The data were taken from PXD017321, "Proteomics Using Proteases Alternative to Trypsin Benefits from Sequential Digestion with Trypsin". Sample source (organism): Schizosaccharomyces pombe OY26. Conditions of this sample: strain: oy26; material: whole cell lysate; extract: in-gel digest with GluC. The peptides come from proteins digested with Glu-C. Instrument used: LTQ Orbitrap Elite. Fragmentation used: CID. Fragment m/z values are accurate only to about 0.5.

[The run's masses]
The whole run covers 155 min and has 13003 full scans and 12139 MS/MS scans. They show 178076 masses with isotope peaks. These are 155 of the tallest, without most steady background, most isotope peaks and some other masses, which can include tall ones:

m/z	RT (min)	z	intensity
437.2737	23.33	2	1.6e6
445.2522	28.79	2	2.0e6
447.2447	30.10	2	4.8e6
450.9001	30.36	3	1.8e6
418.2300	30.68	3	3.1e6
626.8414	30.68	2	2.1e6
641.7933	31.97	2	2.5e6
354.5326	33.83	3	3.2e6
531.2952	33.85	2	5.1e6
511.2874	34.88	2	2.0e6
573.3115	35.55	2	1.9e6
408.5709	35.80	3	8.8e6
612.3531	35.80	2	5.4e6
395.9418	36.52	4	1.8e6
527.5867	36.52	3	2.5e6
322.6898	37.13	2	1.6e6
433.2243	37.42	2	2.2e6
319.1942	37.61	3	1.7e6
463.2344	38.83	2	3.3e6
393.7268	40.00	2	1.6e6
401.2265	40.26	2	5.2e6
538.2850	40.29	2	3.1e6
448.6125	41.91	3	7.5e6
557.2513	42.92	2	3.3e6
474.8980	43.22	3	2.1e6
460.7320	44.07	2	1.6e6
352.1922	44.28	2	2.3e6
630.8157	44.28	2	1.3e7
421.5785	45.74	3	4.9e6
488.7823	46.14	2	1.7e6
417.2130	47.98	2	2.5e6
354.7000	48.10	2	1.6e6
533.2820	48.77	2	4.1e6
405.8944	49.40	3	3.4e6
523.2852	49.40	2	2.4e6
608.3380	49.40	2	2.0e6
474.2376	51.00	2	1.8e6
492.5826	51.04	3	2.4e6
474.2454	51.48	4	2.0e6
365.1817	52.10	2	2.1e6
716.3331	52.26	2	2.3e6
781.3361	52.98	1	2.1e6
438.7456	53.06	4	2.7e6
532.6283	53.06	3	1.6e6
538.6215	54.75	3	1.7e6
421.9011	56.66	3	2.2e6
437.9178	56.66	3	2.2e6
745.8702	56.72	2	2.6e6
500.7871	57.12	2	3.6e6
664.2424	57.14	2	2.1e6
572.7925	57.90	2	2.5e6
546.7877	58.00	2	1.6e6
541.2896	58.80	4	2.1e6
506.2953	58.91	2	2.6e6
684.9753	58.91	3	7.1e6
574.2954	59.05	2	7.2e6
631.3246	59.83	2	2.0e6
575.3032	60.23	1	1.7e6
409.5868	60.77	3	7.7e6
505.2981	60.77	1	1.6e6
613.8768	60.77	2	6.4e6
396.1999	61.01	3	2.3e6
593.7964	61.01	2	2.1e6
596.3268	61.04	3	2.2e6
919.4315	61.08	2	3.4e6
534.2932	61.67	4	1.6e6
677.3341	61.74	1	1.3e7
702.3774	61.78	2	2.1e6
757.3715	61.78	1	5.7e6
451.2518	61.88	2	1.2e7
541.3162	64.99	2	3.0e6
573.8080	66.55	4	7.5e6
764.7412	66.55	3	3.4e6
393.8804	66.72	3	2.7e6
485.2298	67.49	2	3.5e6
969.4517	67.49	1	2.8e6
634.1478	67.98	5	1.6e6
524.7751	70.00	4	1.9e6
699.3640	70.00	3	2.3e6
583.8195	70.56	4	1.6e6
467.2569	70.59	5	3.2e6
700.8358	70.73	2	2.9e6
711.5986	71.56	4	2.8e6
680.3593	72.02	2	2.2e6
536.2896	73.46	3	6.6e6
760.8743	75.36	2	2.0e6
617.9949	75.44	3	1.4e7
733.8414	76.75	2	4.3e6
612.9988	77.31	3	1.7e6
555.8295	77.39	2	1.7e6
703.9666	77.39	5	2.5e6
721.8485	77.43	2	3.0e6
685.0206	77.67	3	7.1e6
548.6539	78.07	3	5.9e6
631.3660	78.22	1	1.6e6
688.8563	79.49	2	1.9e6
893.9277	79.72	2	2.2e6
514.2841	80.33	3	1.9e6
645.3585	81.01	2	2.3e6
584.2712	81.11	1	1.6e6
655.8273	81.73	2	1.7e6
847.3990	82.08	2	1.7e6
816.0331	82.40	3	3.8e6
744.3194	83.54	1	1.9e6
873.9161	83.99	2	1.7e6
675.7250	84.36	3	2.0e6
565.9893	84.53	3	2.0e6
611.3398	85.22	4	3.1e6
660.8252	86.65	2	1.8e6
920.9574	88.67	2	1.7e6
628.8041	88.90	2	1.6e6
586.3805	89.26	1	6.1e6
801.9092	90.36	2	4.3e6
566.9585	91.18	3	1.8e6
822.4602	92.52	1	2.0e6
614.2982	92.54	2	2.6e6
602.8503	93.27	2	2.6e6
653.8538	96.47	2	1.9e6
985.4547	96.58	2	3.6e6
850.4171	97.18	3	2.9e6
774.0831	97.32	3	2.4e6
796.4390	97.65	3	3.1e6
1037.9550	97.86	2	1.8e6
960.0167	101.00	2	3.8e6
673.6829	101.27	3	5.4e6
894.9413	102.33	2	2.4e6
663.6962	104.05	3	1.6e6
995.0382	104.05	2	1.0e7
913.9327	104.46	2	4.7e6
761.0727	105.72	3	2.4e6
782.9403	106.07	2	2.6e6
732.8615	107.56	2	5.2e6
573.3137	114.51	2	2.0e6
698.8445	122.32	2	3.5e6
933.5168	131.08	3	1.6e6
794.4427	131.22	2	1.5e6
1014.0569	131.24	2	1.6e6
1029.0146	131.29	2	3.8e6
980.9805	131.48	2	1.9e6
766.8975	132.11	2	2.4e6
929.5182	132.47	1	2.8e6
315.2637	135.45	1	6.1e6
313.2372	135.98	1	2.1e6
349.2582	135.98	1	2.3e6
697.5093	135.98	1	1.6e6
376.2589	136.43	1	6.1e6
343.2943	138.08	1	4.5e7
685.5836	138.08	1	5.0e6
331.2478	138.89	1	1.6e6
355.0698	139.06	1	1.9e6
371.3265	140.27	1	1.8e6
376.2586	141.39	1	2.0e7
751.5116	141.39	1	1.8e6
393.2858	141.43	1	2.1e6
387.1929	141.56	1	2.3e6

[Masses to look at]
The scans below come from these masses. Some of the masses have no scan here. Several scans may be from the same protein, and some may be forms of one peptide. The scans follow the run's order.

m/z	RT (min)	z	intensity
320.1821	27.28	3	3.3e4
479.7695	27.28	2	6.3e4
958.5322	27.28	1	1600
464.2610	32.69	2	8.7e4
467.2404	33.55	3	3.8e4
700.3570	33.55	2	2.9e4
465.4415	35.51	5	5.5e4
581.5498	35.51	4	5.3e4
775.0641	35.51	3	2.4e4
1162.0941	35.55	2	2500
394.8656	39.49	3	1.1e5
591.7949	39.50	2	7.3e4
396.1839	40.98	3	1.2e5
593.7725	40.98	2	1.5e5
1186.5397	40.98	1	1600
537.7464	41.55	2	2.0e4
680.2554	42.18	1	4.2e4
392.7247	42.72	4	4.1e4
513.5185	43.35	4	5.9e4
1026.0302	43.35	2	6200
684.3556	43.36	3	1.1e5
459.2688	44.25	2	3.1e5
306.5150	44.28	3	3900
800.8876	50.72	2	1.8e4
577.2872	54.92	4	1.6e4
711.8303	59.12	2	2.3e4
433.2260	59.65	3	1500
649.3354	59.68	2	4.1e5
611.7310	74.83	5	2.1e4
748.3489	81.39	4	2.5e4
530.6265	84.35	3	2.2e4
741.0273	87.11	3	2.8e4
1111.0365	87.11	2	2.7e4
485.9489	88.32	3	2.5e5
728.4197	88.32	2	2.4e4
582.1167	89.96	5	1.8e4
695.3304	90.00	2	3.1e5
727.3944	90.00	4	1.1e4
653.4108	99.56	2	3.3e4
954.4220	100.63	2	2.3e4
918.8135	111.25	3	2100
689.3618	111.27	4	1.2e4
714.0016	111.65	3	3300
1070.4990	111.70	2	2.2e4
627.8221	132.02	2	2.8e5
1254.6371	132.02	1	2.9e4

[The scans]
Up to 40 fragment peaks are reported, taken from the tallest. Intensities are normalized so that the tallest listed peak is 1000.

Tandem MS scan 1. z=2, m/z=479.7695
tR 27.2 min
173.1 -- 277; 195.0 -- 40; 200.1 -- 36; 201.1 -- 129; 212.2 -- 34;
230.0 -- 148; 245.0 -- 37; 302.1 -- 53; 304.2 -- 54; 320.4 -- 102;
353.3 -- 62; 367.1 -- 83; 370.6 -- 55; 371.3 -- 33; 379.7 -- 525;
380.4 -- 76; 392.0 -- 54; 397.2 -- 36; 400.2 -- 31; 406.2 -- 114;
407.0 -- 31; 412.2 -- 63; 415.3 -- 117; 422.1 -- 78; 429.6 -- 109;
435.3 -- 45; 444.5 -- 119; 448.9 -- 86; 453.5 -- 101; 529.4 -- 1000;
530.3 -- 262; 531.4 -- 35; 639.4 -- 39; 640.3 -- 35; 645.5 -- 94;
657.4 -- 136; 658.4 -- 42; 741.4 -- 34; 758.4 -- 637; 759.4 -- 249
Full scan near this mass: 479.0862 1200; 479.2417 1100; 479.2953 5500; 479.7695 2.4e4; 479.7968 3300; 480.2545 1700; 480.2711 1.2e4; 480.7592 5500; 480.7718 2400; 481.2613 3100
What each peak is: y2+ +RE (304.2), y4+ +PK (529.4), y5+ +Q (657.4), y6+ +T (758.4), y6++ (379.7), b2+ +TV (201.1), b3+ +T (302.1), y3-NH3+ (415.3), y5-H2O+ (639.4), y5-H2O++ (320.4), y6-NH3+ (741.4), b4-H2O+ (412.2), a2+ (173.1), y4+ 13C (530.3), y5+ 13C (658.4), y6+ 13C (759.4)
First choice: TVTQPKRE
Conf.: 99%
From: Coronin-like protein crn1 (crn1, O13923)

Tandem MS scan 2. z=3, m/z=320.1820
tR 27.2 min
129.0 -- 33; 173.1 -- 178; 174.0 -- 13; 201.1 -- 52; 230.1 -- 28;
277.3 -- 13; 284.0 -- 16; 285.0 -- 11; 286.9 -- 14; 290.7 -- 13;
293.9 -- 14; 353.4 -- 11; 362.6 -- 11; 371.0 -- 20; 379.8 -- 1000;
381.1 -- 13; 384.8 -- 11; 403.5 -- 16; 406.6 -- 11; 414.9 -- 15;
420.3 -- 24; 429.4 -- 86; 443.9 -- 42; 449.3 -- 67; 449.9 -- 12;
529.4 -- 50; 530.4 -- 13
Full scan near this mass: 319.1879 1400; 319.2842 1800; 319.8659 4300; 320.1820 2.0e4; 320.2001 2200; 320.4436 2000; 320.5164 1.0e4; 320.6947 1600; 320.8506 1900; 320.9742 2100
Same neutral mass as scan 1, in a different charge state and at about the same time. Recurring here: scan 1's b2+, y4+ and y6++.
What each peak is: y4+ (529.4), y6++ +TQ (379.8), y7++ +V (429.4), b2+ +TV (201.1), y7-H2O++ (420.3), a2+ (173.1), y4+ 13C (530.4)
First choice: TVTQPKRE
Conf.: 98%
From: Coronin-like protein crn1 (crn1, O13923)

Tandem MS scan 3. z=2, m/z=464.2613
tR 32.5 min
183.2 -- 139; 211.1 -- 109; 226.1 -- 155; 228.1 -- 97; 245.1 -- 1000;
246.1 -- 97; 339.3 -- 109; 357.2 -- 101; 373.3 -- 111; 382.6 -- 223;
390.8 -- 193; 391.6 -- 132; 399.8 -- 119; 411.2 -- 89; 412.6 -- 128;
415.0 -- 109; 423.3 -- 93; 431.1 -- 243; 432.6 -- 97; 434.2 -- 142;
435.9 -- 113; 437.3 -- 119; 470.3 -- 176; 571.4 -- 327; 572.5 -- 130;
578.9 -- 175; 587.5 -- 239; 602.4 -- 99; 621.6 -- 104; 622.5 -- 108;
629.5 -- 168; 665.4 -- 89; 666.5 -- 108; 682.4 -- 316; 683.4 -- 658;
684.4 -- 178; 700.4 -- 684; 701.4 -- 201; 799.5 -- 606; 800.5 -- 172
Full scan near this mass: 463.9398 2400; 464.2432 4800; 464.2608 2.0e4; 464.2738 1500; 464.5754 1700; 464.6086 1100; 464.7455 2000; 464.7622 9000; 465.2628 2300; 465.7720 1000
What each peak is: y2+ +PE (245.1), y3+ +K (373.3), y4+ +P (470.3), y5+ +T (571.4), y6+ +E (700.4), y7+ +V (799.5), b3+ +KVE (357.2), b6+ +TPK (683.4), b3-H2O+ (339.3), b6-H2O+ (665.4), b6-NH3+ (666.5), b2+ or y2-NH3+ (228.1), y5+ 13C (572.5), b6+ 13C (684.4), y6+ 13C (701.4), y7+ 13C (800.5)
First choice: KVETPKPE
Conf.: 99%
From: Coronin-like protein crn1 (crn1, O13923)

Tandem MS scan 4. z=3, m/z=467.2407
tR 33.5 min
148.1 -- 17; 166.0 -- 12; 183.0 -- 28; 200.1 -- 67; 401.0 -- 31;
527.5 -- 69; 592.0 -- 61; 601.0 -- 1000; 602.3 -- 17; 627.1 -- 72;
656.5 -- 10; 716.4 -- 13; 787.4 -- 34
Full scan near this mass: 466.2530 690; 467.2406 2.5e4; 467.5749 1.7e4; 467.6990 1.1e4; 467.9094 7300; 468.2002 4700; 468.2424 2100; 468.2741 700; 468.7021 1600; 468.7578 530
What each peak is: y1+ +E (148.1), y11++ (601.0), y11+++ (401.0), b2+ +AQ (200.1), b12++ (627.1), y11-H2O++ (592.0), b2-NH3+ (183.0)
First choice: AQPVSKPKESAEE
Conf.: 60%
Runners-up: something unlisted (prob. 40%)
From: Coronin-like protein crn1 (crn1, O13923), if the peptide is right

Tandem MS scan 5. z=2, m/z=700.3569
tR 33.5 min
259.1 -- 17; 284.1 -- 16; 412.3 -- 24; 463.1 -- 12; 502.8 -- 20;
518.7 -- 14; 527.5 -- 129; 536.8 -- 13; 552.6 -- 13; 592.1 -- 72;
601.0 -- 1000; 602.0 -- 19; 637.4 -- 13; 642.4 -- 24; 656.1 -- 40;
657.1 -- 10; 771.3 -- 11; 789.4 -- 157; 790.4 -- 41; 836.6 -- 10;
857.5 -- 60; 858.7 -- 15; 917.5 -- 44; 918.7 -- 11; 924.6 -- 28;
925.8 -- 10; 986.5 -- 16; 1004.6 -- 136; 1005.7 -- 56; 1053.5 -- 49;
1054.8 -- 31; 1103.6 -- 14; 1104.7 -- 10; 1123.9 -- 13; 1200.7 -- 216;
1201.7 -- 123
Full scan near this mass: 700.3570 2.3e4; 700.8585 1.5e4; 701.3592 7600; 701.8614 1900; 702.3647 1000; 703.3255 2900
What each peak is: y7+ (789.4), y8+ +K (917.5), y9+ +S (1004.6), y11+ +PV (1200.7), y11++ (601.0), b8+ (836.6), y11-H2O++ (592.1), y12-H2O++ (656.1), y7+ 13C (790.4), y9+ 13C (1005.7), y11+ 13C (1201.7)
First choice: AQPVSKPKESAEE
Conf.: 99%
From: Coronin-like protein crn1 (crn1, O13923)

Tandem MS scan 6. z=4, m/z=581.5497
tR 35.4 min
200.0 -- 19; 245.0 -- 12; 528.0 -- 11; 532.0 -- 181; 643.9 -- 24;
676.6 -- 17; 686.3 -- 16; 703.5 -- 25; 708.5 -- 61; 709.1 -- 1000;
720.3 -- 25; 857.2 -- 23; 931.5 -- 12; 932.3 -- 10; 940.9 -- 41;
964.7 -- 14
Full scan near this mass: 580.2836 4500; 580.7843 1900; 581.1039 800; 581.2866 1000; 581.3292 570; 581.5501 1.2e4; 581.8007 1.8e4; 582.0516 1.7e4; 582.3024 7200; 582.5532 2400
What each peak is: y2+ +PE (245.0), y6+ (686.3), y15++ (857.2), y19+++ (709.1), b7+ (708.5)
First choice: AQPVSKPKESAEEQKPSKEPE
Conf.: 90%
From: Coronin-like protein crn1 (crn1, O13923)

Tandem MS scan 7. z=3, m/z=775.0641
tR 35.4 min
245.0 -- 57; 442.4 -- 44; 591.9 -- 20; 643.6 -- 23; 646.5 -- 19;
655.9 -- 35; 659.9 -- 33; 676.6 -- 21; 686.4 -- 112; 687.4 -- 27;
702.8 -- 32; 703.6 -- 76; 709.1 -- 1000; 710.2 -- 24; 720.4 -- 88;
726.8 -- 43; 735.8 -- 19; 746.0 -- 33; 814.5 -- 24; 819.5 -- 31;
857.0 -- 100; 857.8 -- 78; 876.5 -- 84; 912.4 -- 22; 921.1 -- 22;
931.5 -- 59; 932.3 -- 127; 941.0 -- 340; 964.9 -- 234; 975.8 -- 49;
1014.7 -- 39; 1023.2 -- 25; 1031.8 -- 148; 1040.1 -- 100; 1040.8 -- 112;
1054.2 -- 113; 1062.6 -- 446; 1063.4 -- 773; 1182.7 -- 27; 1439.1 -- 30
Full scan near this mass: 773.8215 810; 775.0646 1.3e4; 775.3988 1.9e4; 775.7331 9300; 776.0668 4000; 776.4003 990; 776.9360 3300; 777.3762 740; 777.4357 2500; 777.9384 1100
The same neutral mass as scan 6, at another charge and at about the same time. Shared peaks include that scan's y2+, y6+, y15++ and y19+++.
What each peak is: y2+ +PE (245.0), y6+ (686.4), y7+ +K (814.5), y15++ (857.0), y16++ +K (921.1), y17++ +S (964.9), y17+++ (643.6), y18+++ +V (676.6), y19++ +P (1062.6), y19+++ (709.1), b18++ (975.8), b19++ +E (1040.1), y10-H2O+ (1182.7), b20-H2O+++ or b20-NH3+++ (720.4), y6+ 13C (687.4)
First choice: AQPVSKPKESAEEQKPSKEPE
Conf.: 90%
From: Coronin-like protein crn1 (crn1, O13923)

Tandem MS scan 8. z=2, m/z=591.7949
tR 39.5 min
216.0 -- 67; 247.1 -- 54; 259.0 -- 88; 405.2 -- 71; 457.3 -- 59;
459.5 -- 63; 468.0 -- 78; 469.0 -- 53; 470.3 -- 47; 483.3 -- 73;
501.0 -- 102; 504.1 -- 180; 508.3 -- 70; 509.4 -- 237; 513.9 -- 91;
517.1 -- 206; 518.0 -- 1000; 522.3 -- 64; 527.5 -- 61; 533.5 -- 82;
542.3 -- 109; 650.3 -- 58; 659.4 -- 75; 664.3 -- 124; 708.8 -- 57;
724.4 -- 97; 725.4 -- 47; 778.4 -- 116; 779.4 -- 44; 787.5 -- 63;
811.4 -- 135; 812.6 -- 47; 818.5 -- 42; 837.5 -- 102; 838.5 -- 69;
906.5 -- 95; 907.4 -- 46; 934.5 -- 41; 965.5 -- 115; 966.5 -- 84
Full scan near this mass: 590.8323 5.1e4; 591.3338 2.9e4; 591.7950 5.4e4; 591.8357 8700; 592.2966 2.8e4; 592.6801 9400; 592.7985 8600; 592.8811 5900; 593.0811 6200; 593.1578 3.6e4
What each peak is: y3+ +KEE (405.2), y5+ +MQ (664.3), y6+ +F (811.4), y7++ +K (470.3), y8++ +S (513.9), y9++ +G (542.3), b6+ (650.3), b7+ +Q (778.4), b8+ +K (906.5), b9++ +E (518.0), y2-H2O+ (259.0), a3+ (216.0), b7+ 13C (779.4), y6+ 13C (812.6), b8+ 13C (907.4)
First choice: VGSKFMQKEE
Conf.: 99%
From: Putative alpha,alpha-trehalose-phosphate synthase [UDP-forming] 106 kDa subunit (SPAC2E11.16c, O14081)

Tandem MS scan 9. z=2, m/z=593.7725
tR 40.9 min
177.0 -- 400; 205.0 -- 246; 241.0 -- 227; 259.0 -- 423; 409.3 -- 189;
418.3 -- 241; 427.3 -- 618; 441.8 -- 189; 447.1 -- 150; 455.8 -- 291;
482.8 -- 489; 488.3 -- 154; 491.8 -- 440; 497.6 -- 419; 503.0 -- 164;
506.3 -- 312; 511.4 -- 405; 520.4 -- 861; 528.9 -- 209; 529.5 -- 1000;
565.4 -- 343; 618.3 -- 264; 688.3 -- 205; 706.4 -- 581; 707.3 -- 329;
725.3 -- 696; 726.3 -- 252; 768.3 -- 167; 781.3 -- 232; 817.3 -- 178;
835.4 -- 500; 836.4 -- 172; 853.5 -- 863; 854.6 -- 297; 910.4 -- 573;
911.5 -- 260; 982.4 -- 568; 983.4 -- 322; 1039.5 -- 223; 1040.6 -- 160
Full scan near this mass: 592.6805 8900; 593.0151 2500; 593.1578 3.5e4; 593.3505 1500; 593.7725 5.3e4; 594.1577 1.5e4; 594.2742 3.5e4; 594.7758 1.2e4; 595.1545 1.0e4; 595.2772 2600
What each peak is: y5+ (725.3), y6+ +K (853.5), y6++ (427.3), y7+ +E (982.4), y7++ (491.8), y8++ +F (565.4), b2+ +GF (205.0), b5+ +EKR (618.3), b6+ +Y (781.3), b7+ +E (910.4), b7++ (455.8), b8+ +E (1039.5), b8++ (520.4), y6-H2O++ (418.3), a2+ (177.0), y5+ 13C (726.3), y6+ 13C (854.6), b7+ 13C (911.5), y7+ 13C (983.4), b8+ 13C (1040.6)
First choice: GFEKRYEEE
Conf.: 99%
From: Coronin-like protein crn1 (crn1, O13923)

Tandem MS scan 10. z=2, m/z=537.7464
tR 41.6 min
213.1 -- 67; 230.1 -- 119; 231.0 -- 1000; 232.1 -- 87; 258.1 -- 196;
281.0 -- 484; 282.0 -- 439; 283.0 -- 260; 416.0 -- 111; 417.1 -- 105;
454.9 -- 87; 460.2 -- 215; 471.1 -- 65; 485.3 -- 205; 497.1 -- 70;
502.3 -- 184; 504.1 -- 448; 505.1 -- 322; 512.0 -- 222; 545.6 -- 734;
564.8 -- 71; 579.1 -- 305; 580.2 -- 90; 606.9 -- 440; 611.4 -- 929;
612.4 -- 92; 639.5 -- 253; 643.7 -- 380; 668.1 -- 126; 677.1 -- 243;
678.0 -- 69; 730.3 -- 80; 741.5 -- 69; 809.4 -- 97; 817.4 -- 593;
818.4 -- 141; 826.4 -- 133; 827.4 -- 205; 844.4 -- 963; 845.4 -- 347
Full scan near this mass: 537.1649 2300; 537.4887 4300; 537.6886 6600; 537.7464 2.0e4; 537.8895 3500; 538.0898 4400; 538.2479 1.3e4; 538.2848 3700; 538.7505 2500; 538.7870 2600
What each peak is: y2+ +PD (231.0), y7+ (730.3), y8+ +S (817.4), b2+ +WA (258.1), b8+ (844.4), y2-H2O+ (213.1), b8-H2O+ (826.4), b8-NH3+ (827.4), a2+ (230.1), a5+ (502.3), y8+ 13C (818.4), b8+ 13C (845.4)
First choice: WASGKDAQPD
Conf.: 99%
From: Coronin-like protein crn1 (crn1, O13923)

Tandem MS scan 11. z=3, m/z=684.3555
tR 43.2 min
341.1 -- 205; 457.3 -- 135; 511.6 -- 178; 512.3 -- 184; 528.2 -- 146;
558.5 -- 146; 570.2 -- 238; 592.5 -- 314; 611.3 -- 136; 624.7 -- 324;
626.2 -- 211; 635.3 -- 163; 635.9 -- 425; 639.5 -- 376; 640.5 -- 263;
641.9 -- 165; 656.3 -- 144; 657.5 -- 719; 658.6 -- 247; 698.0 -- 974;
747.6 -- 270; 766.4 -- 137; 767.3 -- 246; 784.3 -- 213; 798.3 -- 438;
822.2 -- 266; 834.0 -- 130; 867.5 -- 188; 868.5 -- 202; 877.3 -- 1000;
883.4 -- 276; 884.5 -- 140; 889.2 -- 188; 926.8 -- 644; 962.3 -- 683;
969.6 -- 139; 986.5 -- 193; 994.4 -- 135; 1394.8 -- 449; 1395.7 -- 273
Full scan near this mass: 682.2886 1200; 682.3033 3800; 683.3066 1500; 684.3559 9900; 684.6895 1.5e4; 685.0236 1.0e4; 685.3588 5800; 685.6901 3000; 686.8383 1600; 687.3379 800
What each peak is: y4+ (528.2), y5+ +K (656.3), y6+ +Q (784.3), y7+ +V (883.4), y10++ +GAQ (570.2), y13+ +PSA (1394.8), y13++ (698.0), y14++ +V (747.6), y15++ +T (798.3), y17++ +SA (877.3), y18++ +V (926.8), y19++ +A (962.3), y19+++ (641.9), b5+ (457.3), b6+ +T (558.5), b7+ +V (657.5), b11+ (969.6), b18+++ (592.5), y6-H2O+ (766.4), y6-NH3+ (767.3), y8-NH3+ (994.4), b7-H2O+ (639.5), b17-H2O++ (822.2), b7+ 13C (658.6), y7+ 13C (884.5)
First choice: KAVSATVPSAGAQVQKHNEE
Conf.: 99%
From: Coronin-like protein crn1 (crn1, O13923)

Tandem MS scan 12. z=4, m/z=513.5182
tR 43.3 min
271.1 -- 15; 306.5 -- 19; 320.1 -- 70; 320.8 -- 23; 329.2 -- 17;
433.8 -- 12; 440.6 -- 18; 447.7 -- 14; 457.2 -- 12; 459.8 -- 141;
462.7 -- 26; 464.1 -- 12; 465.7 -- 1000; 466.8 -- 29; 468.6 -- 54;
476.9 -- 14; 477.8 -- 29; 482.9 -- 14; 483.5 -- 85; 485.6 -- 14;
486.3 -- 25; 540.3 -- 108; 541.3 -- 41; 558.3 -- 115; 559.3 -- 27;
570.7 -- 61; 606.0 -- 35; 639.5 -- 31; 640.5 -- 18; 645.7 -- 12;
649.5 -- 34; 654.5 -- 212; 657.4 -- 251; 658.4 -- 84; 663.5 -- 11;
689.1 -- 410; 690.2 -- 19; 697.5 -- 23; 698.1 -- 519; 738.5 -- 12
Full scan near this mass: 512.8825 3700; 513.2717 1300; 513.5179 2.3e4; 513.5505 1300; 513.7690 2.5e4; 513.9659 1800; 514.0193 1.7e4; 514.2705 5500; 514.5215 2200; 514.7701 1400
Same neutral mass as scan 11, in a different charge state and at about the same time. Shared peaks include that scan's b6+, b7+ and y13++.
What each peak is: y11++ (606.0), y12++ +S (649.5), y13++ +P (698.1), y13+++ (465.7), b6+ (558.3), b7+ +V (657.4), y13-H2O+++ (459.8), b6-H2O+ (540.3), b6+ 13C (559.3), b7+ 13C (658.4)
First choice: KAVSATVPSAGAQVQKHNEE
Conf.: 90%
From: Coronin-like protein crn1 (crn1, O13923)

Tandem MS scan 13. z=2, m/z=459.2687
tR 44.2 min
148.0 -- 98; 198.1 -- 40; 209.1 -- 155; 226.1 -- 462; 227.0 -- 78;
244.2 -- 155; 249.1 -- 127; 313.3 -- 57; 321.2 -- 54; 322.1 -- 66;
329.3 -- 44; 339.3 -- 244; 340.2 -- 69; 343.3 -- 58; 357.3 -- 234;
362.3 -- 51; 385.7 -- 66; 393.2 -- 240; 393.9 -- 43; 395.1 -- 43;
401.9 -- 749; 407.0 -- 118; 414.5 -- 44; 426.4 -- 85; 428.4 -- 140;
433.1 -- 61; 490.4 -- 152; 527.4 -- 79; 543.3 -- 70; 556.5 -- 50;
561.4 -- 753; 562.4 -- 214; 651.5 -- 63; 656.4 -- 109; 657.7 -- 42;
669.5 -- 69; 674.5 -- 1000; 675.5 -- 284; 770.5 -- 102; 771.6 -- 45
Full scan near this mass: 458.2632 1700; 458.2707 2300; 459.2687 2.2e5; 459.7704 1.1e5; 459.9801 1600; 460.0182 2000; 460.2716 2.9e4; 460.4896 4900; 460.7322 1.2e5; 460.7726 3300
What each peak is: y1+ +E (148.0), y2+ +T (249.1), y3+ +L (362.3), y4+ +K (490.4), y5+ +A (561.4), y6+ +L (674.5), y7++ +K (401.9), b2+ +DK (244.2), b3+ +L (357.3), b4+ +A (428.4), b5+ +K (556.5), b6+ +L (669.5), b7+ +T (770.5), y5-H2O+ (543.3), y6-H2O+ (656.4), b2-H2O+ (226.1), b3-H2O+ (339.3), b6-H2O+ (651.5), a3+ (329.3), y5+ 13C (562.4), y6+ 13C (675.5), b7+ 13C (771.6)
First choice: DKLAKLTE
Conf.: 99%
From: Coronin-like protein crn1 (crn1, O13923)

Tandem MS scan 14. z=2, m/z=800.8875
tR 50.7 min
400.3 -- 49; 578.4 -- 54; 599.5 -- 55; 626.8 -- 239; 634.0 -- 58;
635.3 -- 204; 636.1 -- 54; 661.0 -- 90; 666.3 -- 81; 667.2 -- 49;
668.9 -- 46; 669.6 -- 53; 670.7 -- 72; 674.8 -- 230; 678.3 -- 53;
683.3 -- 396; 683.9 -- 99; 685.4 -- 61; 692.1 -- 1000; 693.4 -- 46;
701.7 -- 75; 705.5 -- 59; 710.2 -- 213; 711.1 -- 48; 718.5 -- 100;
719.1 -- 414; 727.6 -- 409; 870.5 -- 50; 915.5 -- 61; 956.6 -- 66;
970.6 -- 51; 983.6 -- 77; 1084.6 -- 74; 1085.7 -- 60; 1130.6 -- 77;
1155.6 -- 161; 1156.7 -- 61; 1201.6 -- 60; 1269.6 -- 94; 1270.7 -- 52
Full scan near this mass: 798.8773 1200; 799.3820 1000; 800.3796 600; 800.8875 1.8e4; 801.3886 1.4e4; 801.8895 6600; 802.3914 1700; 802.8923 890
What each peak is: y8+ (915.5), y10+ +NT (1130.6), y11+ +A (1201.6), b4+ (400.3), b9+ (956.6), b10+ +Q (1084.6), b11+ +A (1155.6), b12+ +N (1269.6), b12++ (635.3), b13++ +L (692.1), b14++ +A (727.6), b14-H2O++ (718.5), b10+ 13C (1085.7), b11+ 13C (1156.7), b12+ 13C (1270.7)
First choice: NADVANTNRQANLAE
Conf.: 99%
From: Flavohemoprotein (SPAC869.02c, Q9URY5)

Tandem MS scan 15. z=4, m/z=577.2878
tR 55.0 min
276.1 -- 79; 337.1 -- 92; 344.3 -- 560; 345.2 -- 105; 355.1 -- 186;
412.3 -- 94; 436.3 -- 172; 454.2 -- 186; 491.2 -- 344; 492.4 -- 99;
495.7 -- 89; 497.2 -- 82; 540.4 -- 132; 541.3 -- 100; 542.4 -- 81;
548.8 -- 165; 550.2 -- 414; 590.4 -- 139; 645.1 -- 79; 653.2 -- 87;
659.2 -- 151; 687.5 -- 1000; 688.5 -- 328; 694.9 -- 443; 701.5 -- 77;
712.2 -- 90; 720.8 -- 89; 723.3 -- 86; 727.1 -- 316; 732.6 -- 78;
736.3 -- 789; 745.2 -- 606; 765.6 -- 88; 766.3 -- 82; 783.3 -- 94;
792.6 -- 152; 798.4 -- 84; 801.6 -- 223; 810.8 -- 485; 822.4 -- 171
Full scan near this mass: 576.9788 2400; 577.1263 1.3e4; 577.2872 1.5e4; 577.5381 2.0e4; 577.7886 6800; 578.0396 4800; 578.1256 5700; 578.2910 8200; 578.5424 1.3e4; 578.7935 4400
What each peak is: y2+ +KE (276.1), y4+ +SK (491.2), y5+ +V (590.4), y6+ +P (687.5), y6++ (344.3), y19+++ (712.2), b7+ (822.4), b14++ (745.2), b14+++ (497.2), b15++ +M (810.8), b15-H2O++ or y7-NH3+ (801.6), y4+ 13C (492.4), y6+ 13C (688.5)
First choice: N(deam)GC(cam)FVRSPPKGDATMPVSKKE
Conf.: 80%
Runners-up: something unlisted (prob. 20%)
From: Putative alpha,alpha-trehalose-phosphate synthase [UDP-forming] 106 kDa subunit (SPAC2E11.16c, O14081), if the peptide is right

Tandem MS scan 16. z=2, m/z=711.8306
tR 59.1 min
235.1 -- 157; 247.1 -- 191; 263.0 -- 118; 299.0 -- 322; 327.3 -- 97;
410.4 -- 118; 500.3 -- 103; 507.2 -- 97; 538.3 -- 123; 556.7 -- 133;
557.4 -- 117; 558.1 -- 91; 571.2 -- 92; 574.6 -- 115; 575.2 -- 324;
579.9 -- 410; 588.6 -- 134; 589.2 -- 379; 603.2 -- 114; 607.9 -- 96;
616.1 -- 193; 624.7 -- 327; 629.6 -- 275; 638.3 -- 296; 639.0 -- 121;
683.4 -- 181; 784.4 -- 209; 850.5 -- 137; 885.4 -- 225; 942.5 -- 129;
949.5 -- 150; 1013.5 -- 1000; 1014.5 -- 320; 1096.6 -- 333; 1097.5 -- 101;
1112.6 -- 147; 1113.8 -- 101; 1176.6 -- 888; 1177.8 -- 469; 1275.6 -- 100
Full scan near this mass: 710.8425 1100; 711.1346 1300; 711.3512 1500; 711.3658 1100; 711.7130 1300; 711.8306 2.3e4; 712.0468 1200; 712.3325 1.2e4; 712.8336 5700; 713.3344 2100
What each peak is: y2+ +VE (247.1), y3+ +Y (410.4), y5+ +GA (538.3), y10+ (1096.6), b2+ +YY (327.3), b5+ +AER (683.4), b6+ +T (784.4), b7+ +T (885.4), b8+ +G (942.5), b9+ +A (1013.5), b9++ (507.2), b10+ +Y (1176.6), b11+ +V (1275.6), b11++ (638.3), a2+ (299.0), b9+ 13C (1014.5), y10+ 13C (1097.5)
First choice: YYAERTTGAYVE
Conf.: 99%
From: Putative alpha,alpha-trehalose-phosphate synthase [UDP-forming] 106 kDa subunit (SPAC2E11.16c, O14081)

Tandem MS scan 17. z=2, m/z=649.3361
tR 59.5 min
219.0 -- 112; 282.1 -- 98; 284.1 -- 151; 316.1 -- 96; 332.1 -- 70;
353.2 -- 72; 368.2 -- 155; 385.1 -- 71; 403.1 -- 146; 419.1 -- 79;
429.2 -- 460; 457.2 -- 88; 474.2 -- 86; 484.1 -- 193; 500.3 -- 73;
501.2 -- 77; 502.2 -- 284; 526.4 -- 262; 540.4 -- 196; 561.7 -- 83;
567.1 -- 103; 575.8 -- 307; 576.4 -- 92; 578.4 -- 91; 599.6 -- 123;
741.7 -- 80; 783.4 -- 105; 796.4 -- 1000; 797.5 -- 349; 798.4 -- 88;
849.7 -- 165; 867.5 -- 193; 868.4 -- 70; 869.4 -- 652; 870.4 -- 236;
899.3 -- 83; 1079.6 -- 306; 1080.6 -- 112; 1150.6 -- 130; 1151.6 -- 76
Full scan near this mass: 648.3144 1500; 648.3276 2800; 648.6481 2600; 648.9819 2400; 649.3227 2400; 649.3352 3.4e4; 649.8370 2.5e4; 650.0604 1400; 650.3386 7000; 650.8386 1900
What each peak is: y2+ +AE (219.0), y3+ +L (332.1), y4+ +P (429.2), y5+ +A (500.3), y8+ +PKA (796.4), y9+ +A (867.5), b5+ (502.2), b9+ (869.4), b11+ +PL (1079.6), b11++ (540.4), b12+ +A (1150.6), b12++ (575.8), b3-H2O+ (284.1), b5-H2O+ (484.1), a4+ (403.1), a5+ (474.2), y8+ 13C (797.5), y9+ 13C (868.4), b9+ 13C (870.4), b11+ 13C (1080.6), b12+ 13C (1151.6)
First choice: VSDEAPKAAPLAE
Conf.: 99%
From: Coronin-like protein crn1 (crn1, O13923)

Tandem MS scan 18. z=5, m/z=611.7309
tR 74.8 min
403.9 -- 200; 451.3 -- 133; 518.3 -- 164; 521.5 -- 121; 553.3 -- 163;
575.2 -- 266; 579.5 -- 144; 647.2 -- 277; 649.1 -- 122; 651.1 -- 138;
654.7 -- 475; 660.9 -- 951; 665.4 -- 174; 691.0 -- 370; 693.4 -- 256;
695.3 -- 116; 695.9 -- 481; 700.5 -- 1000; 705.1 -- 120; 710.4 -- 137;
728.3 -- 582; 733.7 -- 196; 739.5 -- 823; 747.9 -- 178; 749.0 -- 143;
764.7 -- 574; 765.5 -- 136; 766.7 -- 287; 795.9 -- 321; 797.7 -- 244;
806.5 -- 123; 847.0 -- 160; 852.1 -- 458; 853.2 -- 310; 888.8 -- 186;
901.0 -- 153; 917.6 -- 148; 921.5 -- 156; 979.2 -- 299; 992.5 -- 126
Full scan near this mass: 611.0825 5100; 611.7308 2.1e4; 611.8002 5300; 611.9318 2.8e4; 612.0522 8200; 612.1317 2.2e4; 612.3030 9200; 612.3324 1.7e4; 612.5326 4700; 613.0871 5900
What each peak is: y3+ +RFE (451.3), y4+ +K (579.5), y5+ +N (693.4), y6+ +L (806.5), y6++ (403.9), y7+ +D (921.5), y8+ +A (992.5), y14++ (795.9), y17+++ +KKD (654.7), y20+++ +SKD (764.7), y21+++ +V (797.7), y22+++ +Y (852.1), y23+++ +F (901.0), b5+ (665.4), b12++ (733.7)
First choice: KEPFYVSKDKKDISAVNLADLNKRFE
Conf.: 99%
From: Coronin-like protein crn1 (crn1, O13923)

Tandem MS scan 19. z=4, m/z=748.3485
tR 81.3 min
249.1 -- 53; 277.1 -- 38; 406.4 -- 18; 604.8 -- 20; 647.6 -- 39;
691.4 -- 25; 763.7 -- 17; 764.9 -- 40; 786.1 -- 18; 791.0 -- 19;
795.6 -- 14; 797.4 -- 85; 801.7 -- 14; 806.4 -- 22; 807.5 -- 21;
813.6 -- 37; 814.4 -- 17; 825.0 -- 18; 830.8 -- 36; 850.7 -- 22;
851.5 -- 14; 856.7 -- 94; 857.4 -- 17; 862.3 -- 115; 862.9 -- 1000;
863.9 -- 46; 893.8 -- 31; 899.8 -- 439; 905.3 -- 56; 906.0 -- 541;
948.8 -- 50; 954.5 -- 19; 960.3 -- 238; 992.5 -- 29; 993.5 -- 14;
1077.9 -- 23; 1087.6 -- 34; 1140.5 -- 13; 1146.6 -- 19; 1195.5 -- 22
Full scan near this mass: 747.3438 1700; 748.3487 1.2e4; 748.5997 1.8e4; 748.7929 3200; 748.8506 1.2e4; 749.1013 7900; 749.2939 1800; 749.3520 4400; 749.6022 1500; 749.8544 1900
What each peak is: y6+ (691.4), y7+ +D (806.4), y8+ +V (905.3), y9+ +S (992.5), y21+++ (797.4), y23+++ +PV (862.3), b24+++ (899.8), y14-H2O++ (813.6), y23-H2O+++ (856.7), a2+ (249.1), y9+ 13C (993.5)
First choice: IYEPVTDGTKDQC(cam)YISKSVDATSHFE
Conf.: 99%
From: Probable secretory pathway GDP dissociation inhibitor 1 (gdi1, Q10305)

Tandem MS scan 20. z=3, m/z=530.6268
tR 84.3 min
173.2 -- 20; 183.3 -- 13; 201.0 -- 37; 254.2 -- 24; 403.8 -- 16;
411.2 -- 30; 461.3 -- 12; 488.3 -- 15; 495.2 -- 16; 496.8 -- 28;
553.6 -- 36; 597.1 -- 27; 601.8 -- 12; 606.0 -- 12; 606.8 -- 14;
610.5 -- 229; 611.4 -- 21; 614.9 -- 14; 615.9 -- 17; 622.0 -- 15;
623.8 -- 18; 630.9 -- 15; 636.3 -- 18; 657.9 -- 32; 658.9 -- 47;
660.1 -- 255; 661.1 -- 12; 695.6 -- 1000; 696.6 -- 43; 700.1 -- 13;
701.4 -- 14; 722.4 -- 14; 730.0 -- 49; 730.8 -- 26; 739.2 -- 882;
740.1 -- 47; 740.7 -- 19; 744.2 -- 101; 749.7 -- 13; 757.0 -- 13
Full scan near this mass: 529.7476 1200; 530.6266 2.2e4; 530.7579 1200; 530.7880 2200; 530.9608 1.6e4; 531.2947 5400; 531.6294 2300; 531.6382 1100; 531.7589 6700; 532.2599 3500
What each peak is: y8++ (496.8), y9++ +L (553.6), y10++ +N (610.5), y11++ +V (660.1), y12++ +A (695.6), y13++ +S (739.2), b2+ +IS (201.0), y13-H2O++ (730.0), b3-H2O+ (254.2), a2+ (173.2)
First choice: ISAVNLADLNKRFE
Conf.: 99%
From: Coronin-like protein crn1 (crn1, O13923)

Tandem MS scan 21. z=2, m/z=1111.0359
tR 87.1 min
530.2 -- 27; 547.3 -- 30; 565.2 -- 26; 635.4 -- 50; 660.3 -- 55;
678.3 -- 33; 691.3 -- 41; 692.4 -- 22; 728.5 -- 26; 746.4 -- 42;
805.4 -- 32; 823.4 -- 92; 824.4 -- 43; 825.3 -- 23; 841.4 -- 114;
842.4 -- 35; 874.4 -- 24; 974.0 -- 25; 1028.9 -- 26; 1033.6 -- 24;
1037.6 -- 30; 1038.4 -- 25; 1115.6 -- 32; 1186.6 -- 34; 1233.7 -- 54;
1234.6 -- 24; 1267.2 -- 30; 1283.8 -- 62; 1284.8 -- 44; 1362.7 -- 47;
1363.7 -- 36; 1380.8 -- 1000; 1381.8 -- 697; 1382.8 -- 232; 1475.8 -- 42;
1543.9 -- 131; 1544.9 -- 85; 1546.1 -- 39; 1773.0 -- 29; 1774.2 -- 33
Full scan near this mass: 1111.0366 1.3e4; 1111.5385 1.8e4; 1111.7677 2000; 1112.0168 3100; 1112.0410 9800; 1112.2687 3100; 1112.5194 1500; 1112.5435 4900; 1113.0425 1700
What each peak is: y7+ (746.4), y8+ +K (874.4), y11+ +PSG (1115.6), y13+ +PA (1283.8), y14+ +P (1380.8), y15+ +Y (1543.9), b5+ (565.2), b6+ +I (678.3), b7+ +Y (841.4), b14+ (1475.8), b17+ +PSL (1773.0), b20++ +TAE (1037.6), y7-H2O+ (728.5), y14-H2O+ (1362.7), b5-H2O+ (547.3), b6-H2O+ (660.3), b7-H2O+ (823.4), b7+ 13C (842.4), y13+ 13C (1284.8), y14+ 13C (1381.8), y15+ 13C (1544.9)
First choice: SFQSDIYPPAPSGKPSLTAEE
Conf.: 99%
From: Coronin-like protein crn1 (crn1, O13923)

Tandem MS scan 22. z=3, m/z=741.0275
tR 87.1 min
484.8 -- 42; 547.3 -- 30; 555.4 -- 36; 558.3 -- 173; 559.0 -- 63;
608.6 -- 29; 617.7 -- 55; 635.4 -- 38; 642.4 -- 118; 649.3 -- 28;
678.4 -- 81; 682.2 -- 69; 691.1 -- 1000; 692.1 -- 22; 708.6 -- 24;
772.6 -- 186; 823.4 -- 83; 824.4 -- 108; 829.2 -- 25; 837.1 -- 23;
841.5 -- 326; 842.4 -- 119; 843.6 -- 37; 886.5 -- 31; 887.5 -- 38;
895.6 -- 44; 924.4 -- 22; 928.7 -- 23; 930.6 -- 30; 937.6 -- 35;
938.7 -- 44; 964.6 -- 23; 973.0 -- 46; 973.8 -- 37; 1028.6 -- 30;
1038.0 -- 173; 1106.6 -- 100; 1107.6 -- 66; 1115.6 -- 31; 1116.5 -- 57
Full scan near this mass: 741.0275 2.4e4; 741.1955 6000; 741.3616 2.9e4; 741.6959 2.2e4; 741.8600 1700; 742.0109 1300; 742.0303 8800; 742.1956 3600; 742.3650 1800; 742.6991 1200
The same neutral mass as scan 21, in a different charge state and at about the same time. Shared peaks include that scan's b6+, b7+, b20++ and y11+.
What each peak is: y6+ (649.3), y11+ (1115.6), y11++ (558.3), y13++ +PA (642.4), y14++ +P (691.1), y15++ +Y (772.6), y16++ +I (829.2), b6+ (678.4), b7+ +Y (841.5), b8+ +P (938.7), b10+ +PA (1106.6), b18++ (937.6), b20++ +AE (1038.0), b5-H2O+ (547.3), b7-H2O+ (823.4), b7-NH3+ (824.4), b7+ 13C (842.4), b10+ 13C (1107.6)
First choice: SFQSDIYPPAPSGKPSLTAEE
Conf.: 99%
From: Coronin-like protein crn1 (crn1, O13923)

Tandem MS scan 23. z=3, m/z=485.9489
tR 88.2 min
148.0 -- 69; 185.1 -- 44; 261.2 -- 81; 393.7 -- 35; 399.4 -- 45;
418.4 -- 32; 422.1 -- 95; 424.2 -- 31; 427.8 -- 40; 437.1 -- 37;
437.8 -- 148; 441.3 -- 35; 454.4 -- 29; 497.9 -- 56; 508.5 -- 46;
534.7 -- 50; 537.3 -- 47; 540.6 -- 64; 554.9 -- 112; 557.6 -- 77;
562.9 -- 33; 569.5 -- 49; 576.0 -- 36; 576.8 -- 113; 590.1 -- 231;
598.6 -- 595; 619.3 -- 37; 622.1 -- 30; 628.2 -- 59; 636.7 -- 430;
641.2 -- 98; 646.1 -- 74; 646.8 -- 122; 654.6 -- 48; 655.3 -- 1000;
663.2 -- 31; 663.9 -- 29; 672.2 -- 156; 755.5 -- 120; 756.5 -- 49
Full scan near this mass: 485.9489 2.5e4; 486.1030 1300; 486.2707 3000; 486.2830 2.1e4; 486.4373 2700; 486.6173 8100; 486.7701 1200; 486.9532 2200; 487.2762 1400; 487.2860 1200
What each peak is: y1+ +E (148.0), y2+ +L (261.2), y10++ (636.7), y11++ +A (672.2), b2+ +LA (185.1), b4+ +IR (454.4), b5+ +D (569.5), b6+ +W (755.5), b10++ (598.6), b11++ +L (655.3), b6+ 13C (756.5)
First choice: LAIRDWKIAQLE
Conf.: 99%
From: Coronin-like protein crn1 (crn1, O13923)

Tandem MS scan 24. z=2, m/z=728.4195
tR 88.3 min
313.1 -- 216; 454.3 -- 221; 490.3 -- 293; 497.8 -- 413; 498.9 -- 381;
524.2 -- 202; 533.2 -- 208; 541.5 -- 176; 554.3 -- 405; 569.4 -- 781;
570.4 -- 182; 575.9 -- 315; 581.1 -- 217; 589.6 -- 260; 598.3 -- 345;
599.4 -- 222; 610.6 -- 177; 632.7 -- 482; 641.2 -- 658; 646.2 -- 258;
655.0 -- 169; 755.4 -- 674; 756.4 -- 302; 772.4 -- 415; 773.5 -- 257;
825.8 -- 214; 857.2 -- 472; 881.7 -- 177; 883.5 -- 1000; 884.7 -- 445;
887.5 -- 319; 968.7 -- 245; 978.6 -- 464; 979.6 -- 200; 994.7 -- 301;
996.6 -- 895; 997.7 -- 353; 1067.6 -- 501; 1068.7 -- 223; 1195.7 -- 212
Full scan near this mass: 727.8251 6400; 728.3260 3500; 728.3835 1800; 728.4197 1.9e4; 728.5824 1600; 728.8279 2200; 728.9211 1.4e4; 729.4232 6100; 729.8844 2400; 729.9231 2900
The same neutral mass as scan 23, in a different charge state and at about the same time. The peaks in common include scan 23's b4+, b5+, b6+, b10++ and b11++.
What each peak is: y7+ (887.5), b4+ (454.3), b5+ +D (569.4), b6+ +W (755.4), b7+ +K (883.5), b8+ +I (996.6), b9+ +A (1067.6), b10+ +Q (1195.7), b10++ (598.3), b11++ +L (655.0), b8-H2O+ (978.6), a5+ (541.5), a8+ (968.7), b5+ 13C (570.4), b6+ 13C (756.4), b7+ 13C (884.7), b8+ 13C (997.7), b9+ 13C (1068.7)
First choice: LAIRDWKIAQLE
Conf.: 99%
From: Coronin-like protein crn1 (crn1, O13923)

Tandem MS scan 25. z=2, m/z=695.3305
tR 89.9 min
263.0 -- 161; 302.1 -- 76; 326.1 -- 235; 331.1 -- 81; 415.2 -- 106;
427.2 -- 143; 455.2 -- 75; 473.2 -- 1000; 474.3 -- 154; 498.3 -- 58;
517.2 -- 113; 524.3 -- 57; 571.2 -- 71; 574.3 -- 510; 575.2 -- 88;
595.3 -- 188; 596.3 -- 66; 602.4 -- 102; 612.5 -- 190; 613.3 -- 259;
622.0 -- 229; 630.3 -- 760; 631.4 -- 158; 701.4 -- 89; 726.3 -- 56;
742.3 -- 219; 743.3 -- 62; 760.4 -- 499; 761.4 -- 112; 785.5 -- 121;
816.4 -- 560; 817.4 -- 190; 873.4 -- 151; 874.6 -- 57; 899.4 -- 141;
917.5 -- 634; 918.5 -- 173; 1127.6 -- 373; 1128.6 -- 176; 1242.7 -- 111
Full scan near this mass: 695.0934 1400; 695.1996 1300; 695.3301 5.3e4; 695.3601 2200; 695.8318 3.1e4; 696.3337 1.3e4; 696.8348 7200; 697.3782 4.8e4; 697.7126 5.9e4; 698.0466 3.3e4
What each peak is: y2+ +DE (263.0), y4+ +PL (473.2), y5+ +T (574.3), y7+ +AD (760.4), y8+ +I (873.4), b3+ +SKD (331.1), b4+ +W (517.2), b5+ +I (630.3), b6+ +A (701.4), b7+ +D (816.4), b8+ +T (917.5), b10+ +PL (1127.6), b11+ +D (1242.7), b11++ (622.0), y4-H2O+ (455.2), y7-H2O+ (742.3), b5-NH3+ (613.3), b8-H2O+ (899.4), a5+ (602.4), y4+ 13C (474.3), y5+ 13C (575.2), b5+ 13C (631.4), y7-H2O+ 13C (743.3), y7+ 13C (761.4), b7+ 13C (817.4), y8+ 13C (874.6), b8+ 13C (918.5), b10+ 13C (1128.6)
First choice: SKDWIADTPLDE
Conf.: 99%
From: Putative alpha,alpha-trehalose-phosphate synthase [UDP-forming] 106 kDa subunit (SPAC2E11.16c, O14081)

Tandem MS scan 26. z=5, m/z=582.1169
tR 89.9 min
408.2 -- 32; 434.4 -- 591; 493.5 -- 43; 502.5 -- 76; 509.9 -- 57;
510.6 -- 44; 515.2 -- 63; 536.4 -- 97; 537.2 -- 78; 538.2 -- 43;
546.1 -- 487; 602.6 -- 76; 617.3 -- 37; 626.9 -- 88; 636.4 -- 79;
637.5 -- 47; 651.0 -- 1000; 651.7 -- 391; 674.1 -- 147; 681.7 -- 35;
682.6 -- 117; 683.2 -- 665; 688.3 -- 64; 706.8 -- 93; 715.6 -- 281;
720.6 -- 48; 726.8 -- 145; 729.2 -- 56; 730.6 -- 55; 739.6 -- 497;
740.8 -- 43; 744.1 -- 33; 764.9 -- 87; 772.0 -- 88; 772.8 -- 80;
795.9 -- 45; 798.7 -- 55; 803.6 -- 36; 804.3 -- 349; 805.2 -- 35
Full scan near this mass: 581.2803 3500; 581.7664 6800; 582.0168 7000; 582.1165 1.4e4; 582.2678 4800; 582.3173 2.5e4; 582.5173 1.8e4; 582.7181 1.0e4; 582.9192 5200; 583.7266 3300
What each peak is: y9++ (546.1), y11++ +PI (651.0), y12++ +E (715.6), y13++ +I (772.0), b12++ (683.2), b13++ +I (739.6), b14++ +E (804.3), b14+++ (536.4), b12-H2O++ (674.1)
First choice: VMRAYKSVNDSIIEPISFIVPRRSE
Conf.: 90%
From: Coronin-like protein crn1 (crn1, O13923)

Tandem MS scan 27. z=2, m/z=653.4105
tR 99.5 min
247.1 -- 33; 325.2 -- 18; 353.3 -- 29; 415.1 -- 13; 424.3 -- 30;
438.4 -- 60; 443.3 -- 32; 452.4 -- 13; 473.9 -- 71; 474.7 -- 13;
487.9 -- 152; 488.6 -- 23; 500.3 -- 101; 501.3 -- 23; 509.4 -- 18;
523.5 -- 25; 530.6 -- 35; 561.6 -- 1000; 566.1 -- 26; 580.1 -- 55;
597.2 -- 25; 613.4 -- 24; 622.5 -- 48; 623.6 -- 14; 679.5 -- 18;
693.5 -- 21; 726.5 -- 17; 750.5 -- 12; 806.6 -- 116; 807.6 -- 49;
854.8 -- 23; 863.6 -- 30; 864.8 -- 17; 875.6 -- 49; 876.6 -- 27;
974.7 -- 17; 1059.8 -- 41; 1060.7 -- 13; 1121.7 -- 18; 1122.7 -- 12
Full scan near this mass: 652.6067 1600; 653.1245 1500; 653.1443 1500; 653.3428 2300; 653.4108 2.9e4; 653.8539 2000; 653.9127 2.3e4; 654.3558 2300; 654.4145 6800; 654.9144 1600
What each peak is: y2+ +VE (247.1), y4+ +PV (443.3), y5+ +G (500.3), y6+ +L (613.4), y11++ (561.6), b7+ (693.5), b8+ +L (806.6), b9+ +G (863.6), b11+ +PV (1059.8), a5+ (424.3), y5+ 13C (501.3), b8+ 13C (807.6), b9+ 13C (864.8), b11+ 13C (1060.7)
First choice: IAPGLKLLGPVVE
Conf.: 99%
From: Probable secretory pathway GDP dissociation inhibitor 1 (gdi1, Q10305)

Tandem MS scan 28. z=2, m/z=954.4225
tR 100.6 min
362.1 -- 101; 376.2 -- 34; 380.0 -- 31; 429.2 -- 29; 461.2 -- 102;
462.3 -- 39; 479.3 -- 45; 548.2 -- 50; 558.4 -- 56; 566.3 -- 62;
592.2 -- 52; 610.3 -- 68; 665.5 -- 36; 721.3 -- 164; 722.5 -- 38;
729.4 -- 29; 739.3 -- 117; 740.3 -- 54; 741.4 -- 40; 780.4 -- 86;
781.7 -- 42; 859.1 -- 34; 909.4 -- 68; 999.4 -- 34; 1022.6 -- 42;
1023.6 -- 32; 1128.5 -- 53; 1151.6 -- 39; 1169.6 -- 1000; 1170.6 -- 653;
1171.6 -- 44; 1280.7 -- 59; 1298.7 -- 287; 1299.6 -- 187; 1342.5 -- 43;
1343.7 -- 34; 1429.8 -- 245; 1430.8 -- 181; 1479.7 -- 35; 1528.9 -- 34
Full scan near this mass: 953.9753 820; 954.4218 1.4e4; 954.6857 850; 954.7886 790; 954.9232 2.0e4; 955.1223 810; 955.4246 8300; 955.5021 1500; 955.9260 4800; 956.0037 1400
What each peak is: y4+ (429.2), y5+ +H (566.3), y6+ +V (665.5), y7+ +D (780.4), y8+ +E (909.4), y10+ +PY (1169.6), y11+ +E (1298.7), y12+ +M (1429.8), b3+ +DYT (380.0), b4+ +V (479.3), b5+ +M (610.3), b6+ +E (739.3), b8+ +PY (999.4), b9+ +E (1128.5), b11+ +DV (1342.5), b12+ +H (1479.7), y5-H2O+ (548.2), y10-H2O+ (1151.6), y11-H2O+ (1280.7), b3-H2O+ (362.1), b4-H2O+ (461.2), b5-H2O+ (592.2), b6-H2O+ (721.3), b4-H2O+ 13C (462.3), b6-H2O+ 13C (722.5), b6+ 13C (740.3), y10+ 13C (1170.6), y11+ 13C (1299.6), y12+ 13C (1430.8)
First choice: DYTVMEPYEDVHPIAE
Conf.: 99%
From: Coronin-like protein crn1 (crn1, O13923)

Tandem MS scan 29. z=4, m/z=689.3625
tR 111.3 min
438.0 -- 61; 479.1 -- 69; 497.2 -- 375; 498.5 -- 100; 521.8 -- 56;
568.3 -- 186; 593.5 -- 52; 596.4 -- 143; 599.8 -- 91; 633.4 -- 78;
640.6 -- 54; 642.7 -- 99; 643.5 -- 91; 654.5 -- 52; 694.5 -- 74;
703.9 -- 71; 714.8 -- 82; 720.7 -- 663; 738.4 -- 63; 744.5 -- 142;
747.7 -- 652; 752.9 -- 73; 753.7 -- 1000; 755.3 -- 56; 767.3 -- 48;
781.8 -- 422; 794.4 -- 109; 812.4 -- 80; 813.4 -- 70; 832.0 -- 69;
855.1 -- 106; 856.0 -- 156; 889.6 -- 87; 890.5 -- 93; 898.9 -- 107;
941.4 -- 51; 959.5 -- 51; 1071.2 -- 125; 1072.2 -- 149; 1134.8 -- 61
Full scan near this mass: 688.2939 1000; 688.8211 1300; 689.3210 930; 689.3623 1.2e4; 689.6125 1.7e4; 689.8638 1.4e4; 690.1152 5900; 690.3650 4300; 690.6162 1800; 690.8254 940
What each peak is: y4+ (497.2), y5+ +V (596.4), y7+ +DT (812.4), y8+ +F (959.5), b8++ (438.0), b10+ +FL (1134.8), b10++ (568.3), b15++ (781.8), b16++ +F (855.1), b17++ +S (898.9), b17+++ (599.8), b20+++ +FDT (720.7), y4-H2O+ (479.1), y7-H2O+ (794.4), b13-H2O++ (694.5), b17-H2O++ (889.6), b20-H2O++ (1071.2)
First choice: GRILIAHLFLPSSVGFSFDTVPHDE
Conf.: 90%
From: Putative alpha,alpha-trehalose-phosphate synthase [UDP-forming] 106 kDa subunit (SPAC2E11.16c, O14081)

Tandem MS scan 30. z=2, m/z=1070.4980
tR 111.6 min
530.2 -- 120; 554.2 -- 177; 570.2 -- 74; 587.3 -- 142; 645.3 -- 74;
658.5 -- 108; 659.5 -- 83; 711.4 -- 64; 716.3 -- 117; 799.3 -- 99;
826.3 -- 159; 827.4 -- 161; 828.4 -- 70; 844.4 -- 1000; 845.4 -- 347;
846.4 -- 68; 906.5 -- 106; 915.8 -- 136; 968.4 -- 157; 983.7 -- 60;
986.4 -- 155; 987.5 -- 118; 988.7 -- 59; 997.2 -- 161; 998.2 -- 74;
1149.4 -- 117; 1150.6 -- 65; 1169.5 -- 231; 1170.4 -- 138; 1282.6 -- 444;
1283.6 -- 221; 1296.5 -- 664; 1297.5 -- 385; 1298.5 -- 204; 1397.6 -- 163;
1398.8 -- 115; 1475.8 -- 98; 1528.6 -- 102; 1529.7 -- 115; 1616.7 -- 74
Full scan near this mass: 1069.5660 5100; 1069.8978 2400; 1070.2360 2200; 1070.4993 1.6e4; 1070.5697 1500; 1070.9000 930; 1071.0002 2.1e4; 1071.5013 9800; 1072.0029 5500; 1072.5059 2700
What each peak is: y11+ (1296.5), b5+ (530.2), b6+ +D (645.3), b7+ +A (716.3), b8+ +Q (844.4), b11+ +PDL (1169.5), b12+ +L (1282.6), b13+ +D (1397.6), b14+ +M (1528.6), b18++ (997.2), y18-H2O++ (968.4), b8-H2O+ (826.3), b8-NH3+ (827.4), b8-NH3+ 13C (828.4), b8+ 13C (845.4), b11+ 13C (1170.4), b12+ 13C (1283.6), y11+ 13C (1297.5), b13+ 13C (1398.8), b14+ 13C (1529.7)
First choice: WASGKDAQPDLLDMSTLYE
Conf.: 99%
From: Coronin-like protein crn1 (crn1, O13923)

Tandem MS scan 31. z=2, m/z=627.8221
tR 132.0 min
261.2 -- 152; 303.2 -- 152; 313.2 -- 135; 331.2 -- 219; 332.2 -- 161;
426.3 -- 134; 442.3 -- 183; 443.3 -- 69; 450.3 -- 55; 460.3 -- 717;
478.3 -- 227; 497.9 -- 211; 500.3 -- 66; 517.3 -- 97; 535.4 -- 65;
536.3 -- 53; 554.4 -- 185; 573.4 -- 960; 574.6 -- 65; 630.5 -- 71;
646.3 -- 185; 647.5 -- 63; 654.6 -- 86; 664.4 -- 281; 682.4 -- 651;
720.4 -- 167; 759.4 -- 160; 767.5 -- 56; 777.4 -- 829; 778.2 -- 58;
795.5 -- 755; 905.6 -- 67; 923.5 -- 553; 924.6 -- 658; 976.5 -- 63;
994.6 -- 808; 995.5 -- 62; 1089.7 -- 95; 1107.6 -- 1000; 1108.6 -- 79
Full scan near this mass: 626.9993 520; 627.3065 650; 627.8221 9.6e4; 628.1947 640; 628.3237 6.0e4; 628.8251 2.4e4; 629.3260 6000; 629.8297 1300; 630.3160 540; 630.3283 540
What each peak is: y2+ +LE (261.2), y3+ +A (332.2), y4+ +Q (460.3), y5+ +L (573.4), y6+ +F (720.4), y7+ +G (777.4), y8+ +F (924.6), b4+ (331.2), b5+ +F (478.3), b6+ +G (535.4), b7+ +F (682.4), b8+ +L (795.5), b9+ +Q (923.5), b10+ +A (994.6), b11+ +L (1107.6), y4-H2O+ (442.3), y7-H2O+ (759.4), b4-H2O+ (313.2), b6-H2O+ (517.3), b7-H2O+ (664.4), b9-H2O+ (905.6), b10-H2O+ (976.5), b11-H2O+ (1089.7), a4+ (303.2), a5+ (450.3), a8+ (767.5), b10+ 13C (995.5), b11+ 13C (1108.6)
First choice: SSGVFGFLQALE
Conf.: 99%
From: Putative alpha,alpha-trehalose-phosphate synthase [UDP-forming] 106 kDa subunit (SPAC2E11.16c, O14081)

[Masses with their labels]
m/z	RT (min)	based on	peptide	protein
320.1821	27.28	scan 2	TVTQPKRE	crn1
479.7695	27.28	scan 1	TVTQPKRE	crn1
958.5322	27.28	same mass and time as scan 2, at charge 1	TVTQPKRE	crn1
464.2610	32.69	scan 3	KVETPKPE	crn1
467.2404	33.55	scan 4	AQPVSKPKESAEE (uncertain)	crn1, if the peptide is right
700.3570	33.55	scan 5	AQPVSKPKESAEE	crn1
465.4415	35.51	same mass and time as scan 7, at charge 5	AQPVSKPKESAEEQKPSKEPE	crn1
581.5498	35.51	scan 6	AQPVSKPKESAEEQKPSKEPE	crn1
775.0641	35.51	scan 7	AQPVSKPKESAEEQKPSKEPE	crn1
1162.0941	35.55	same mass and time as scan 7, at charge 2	AQPVSKPKESAEEQKPSKEPE	crn1
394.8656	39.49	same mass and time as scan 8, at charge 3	VGSKFMQKEE	SPAC2E11.16c
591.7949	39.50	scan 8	VGSKFMQKEE	SPAC2E11.16c
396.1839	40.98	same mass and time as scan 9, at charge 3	GFEKRYEEE	crn1
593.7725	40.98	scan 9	GFEKRYEEE	crn1
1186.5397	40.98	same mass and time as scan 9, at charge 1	GFEKRYEEE	crn1
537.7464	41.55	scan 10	WASGKDAQPD	crn1
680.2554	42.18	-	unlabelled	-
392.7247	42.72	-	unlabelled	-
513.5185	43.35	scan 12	KAVSATVPSAGAQVQKHNEE	crn1
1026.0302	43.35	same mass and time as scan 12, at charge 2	KAVSATVPSAGAQVQKHNEE	crn1
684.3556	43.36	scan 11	KAVSATVPSAGAQVQKHNEE	crn1
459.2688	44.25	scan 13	DKLAKLTE	crn1
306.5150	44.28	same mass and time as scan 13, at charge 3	DKLAKLTE	crn1
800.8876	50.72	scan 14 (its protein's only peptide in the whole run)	NADVANTNRQANLAE	SPAC869.02c (rests on one peptide)
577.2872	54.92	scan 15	N(deam)GC(cam)FVRSPPKGDATMPVSKKE (uncertain)	SPAC2E11.16c, if the peptide is right
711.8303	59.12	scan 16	YYAERTTGAYVE	SPAC2E11.16c
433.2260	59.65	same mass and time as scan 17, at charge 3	VSDEAPKAAPLAE	crn1
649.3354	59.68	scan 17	VSDEAPKAAPLAE	crn1
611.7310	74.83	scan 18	KEPFYVSKDKKDISAVNLADLNKRFE	crn1
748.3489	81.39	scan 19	IYEPVTDGTKDQC(cam)YISKSVDATSHFE	gdi1
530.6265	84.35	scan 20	ISAVNLADLNKRFE	crn1
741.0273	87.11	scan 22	SFQSDIYPPAPSGKPSLTAEE	crn1
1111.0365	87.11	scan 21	SFQSDIYPPAPSGKPSLTAEE	crn1
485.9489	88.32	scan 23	LAIRDWKIAQLE	crn1
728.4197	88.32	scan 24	LAIRDWKIAQLE	crn1
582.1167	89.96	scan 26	VMRAYKSVNDSIIEPISFIVPRRSE	crn1
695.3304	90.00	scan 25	SKDWIADTPLDE	SPAC2E11.16c
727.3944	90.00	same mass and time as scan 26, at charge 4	VMRAYKSVNDSIIEPISFIVPRRSE	crn1
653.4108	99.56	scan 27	IAPGLKLLGPVVE	gdi1
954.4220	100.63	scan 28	DYTVMEPYEDVHPIAE	crn1
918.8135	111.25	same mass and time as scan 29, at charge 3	GRILIAHLFLPSSVGFSFDTVPHDE	SPAC2E11.16c
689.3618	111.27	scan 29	GRILIAHLFLPSSVGFSFDTVPHDE	SPAC2E11.16c
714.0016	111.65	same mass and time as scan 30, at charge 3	WASGKDAQPDLLDMSTLYE	crn1
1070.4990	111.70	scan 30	WASGKDAQPDLLDMSTLYE	crn1
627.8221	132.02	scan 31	SSGVFGFLQALE	SPAC2E11.16c
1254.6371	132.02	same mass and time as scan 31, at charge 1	SSGVFGFLQALE	SPAC2E11.16c

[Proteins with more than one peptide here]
- Scans 1, 2, 3, 5, 6, 7, 9, 10, 11, 12, 13, 17, 18, 20, 21, 22, 23, 24, 26, 28 and 30: 16 peptides of Coronin-like protein crn1 (crn1, O13923). These scans cover residues 114-129, 333-397, 404-452, 480-487, 521-533 and 540-594 of its 601 residues. Scan 4 may belong here too.
- Scans 8, 16, 25, 29 and 31: 5 peptides of Putative alpha,alpha-trehalose-phosphate synthase [UDP-forming] 106 kDa subunit (SPAC2E11.16c, O14081). These scans cover residues 2-48, 796-807 and 928-939 of its 944 residues. Scan 15 may belong here too.
- Scans 19 and 27: 2 peptides of Probable secretory pathway GDP dissociation inhibitor 1 (gdi1, Q10305). These scans cover residues 366-378 and 386-411 of its 440 residues.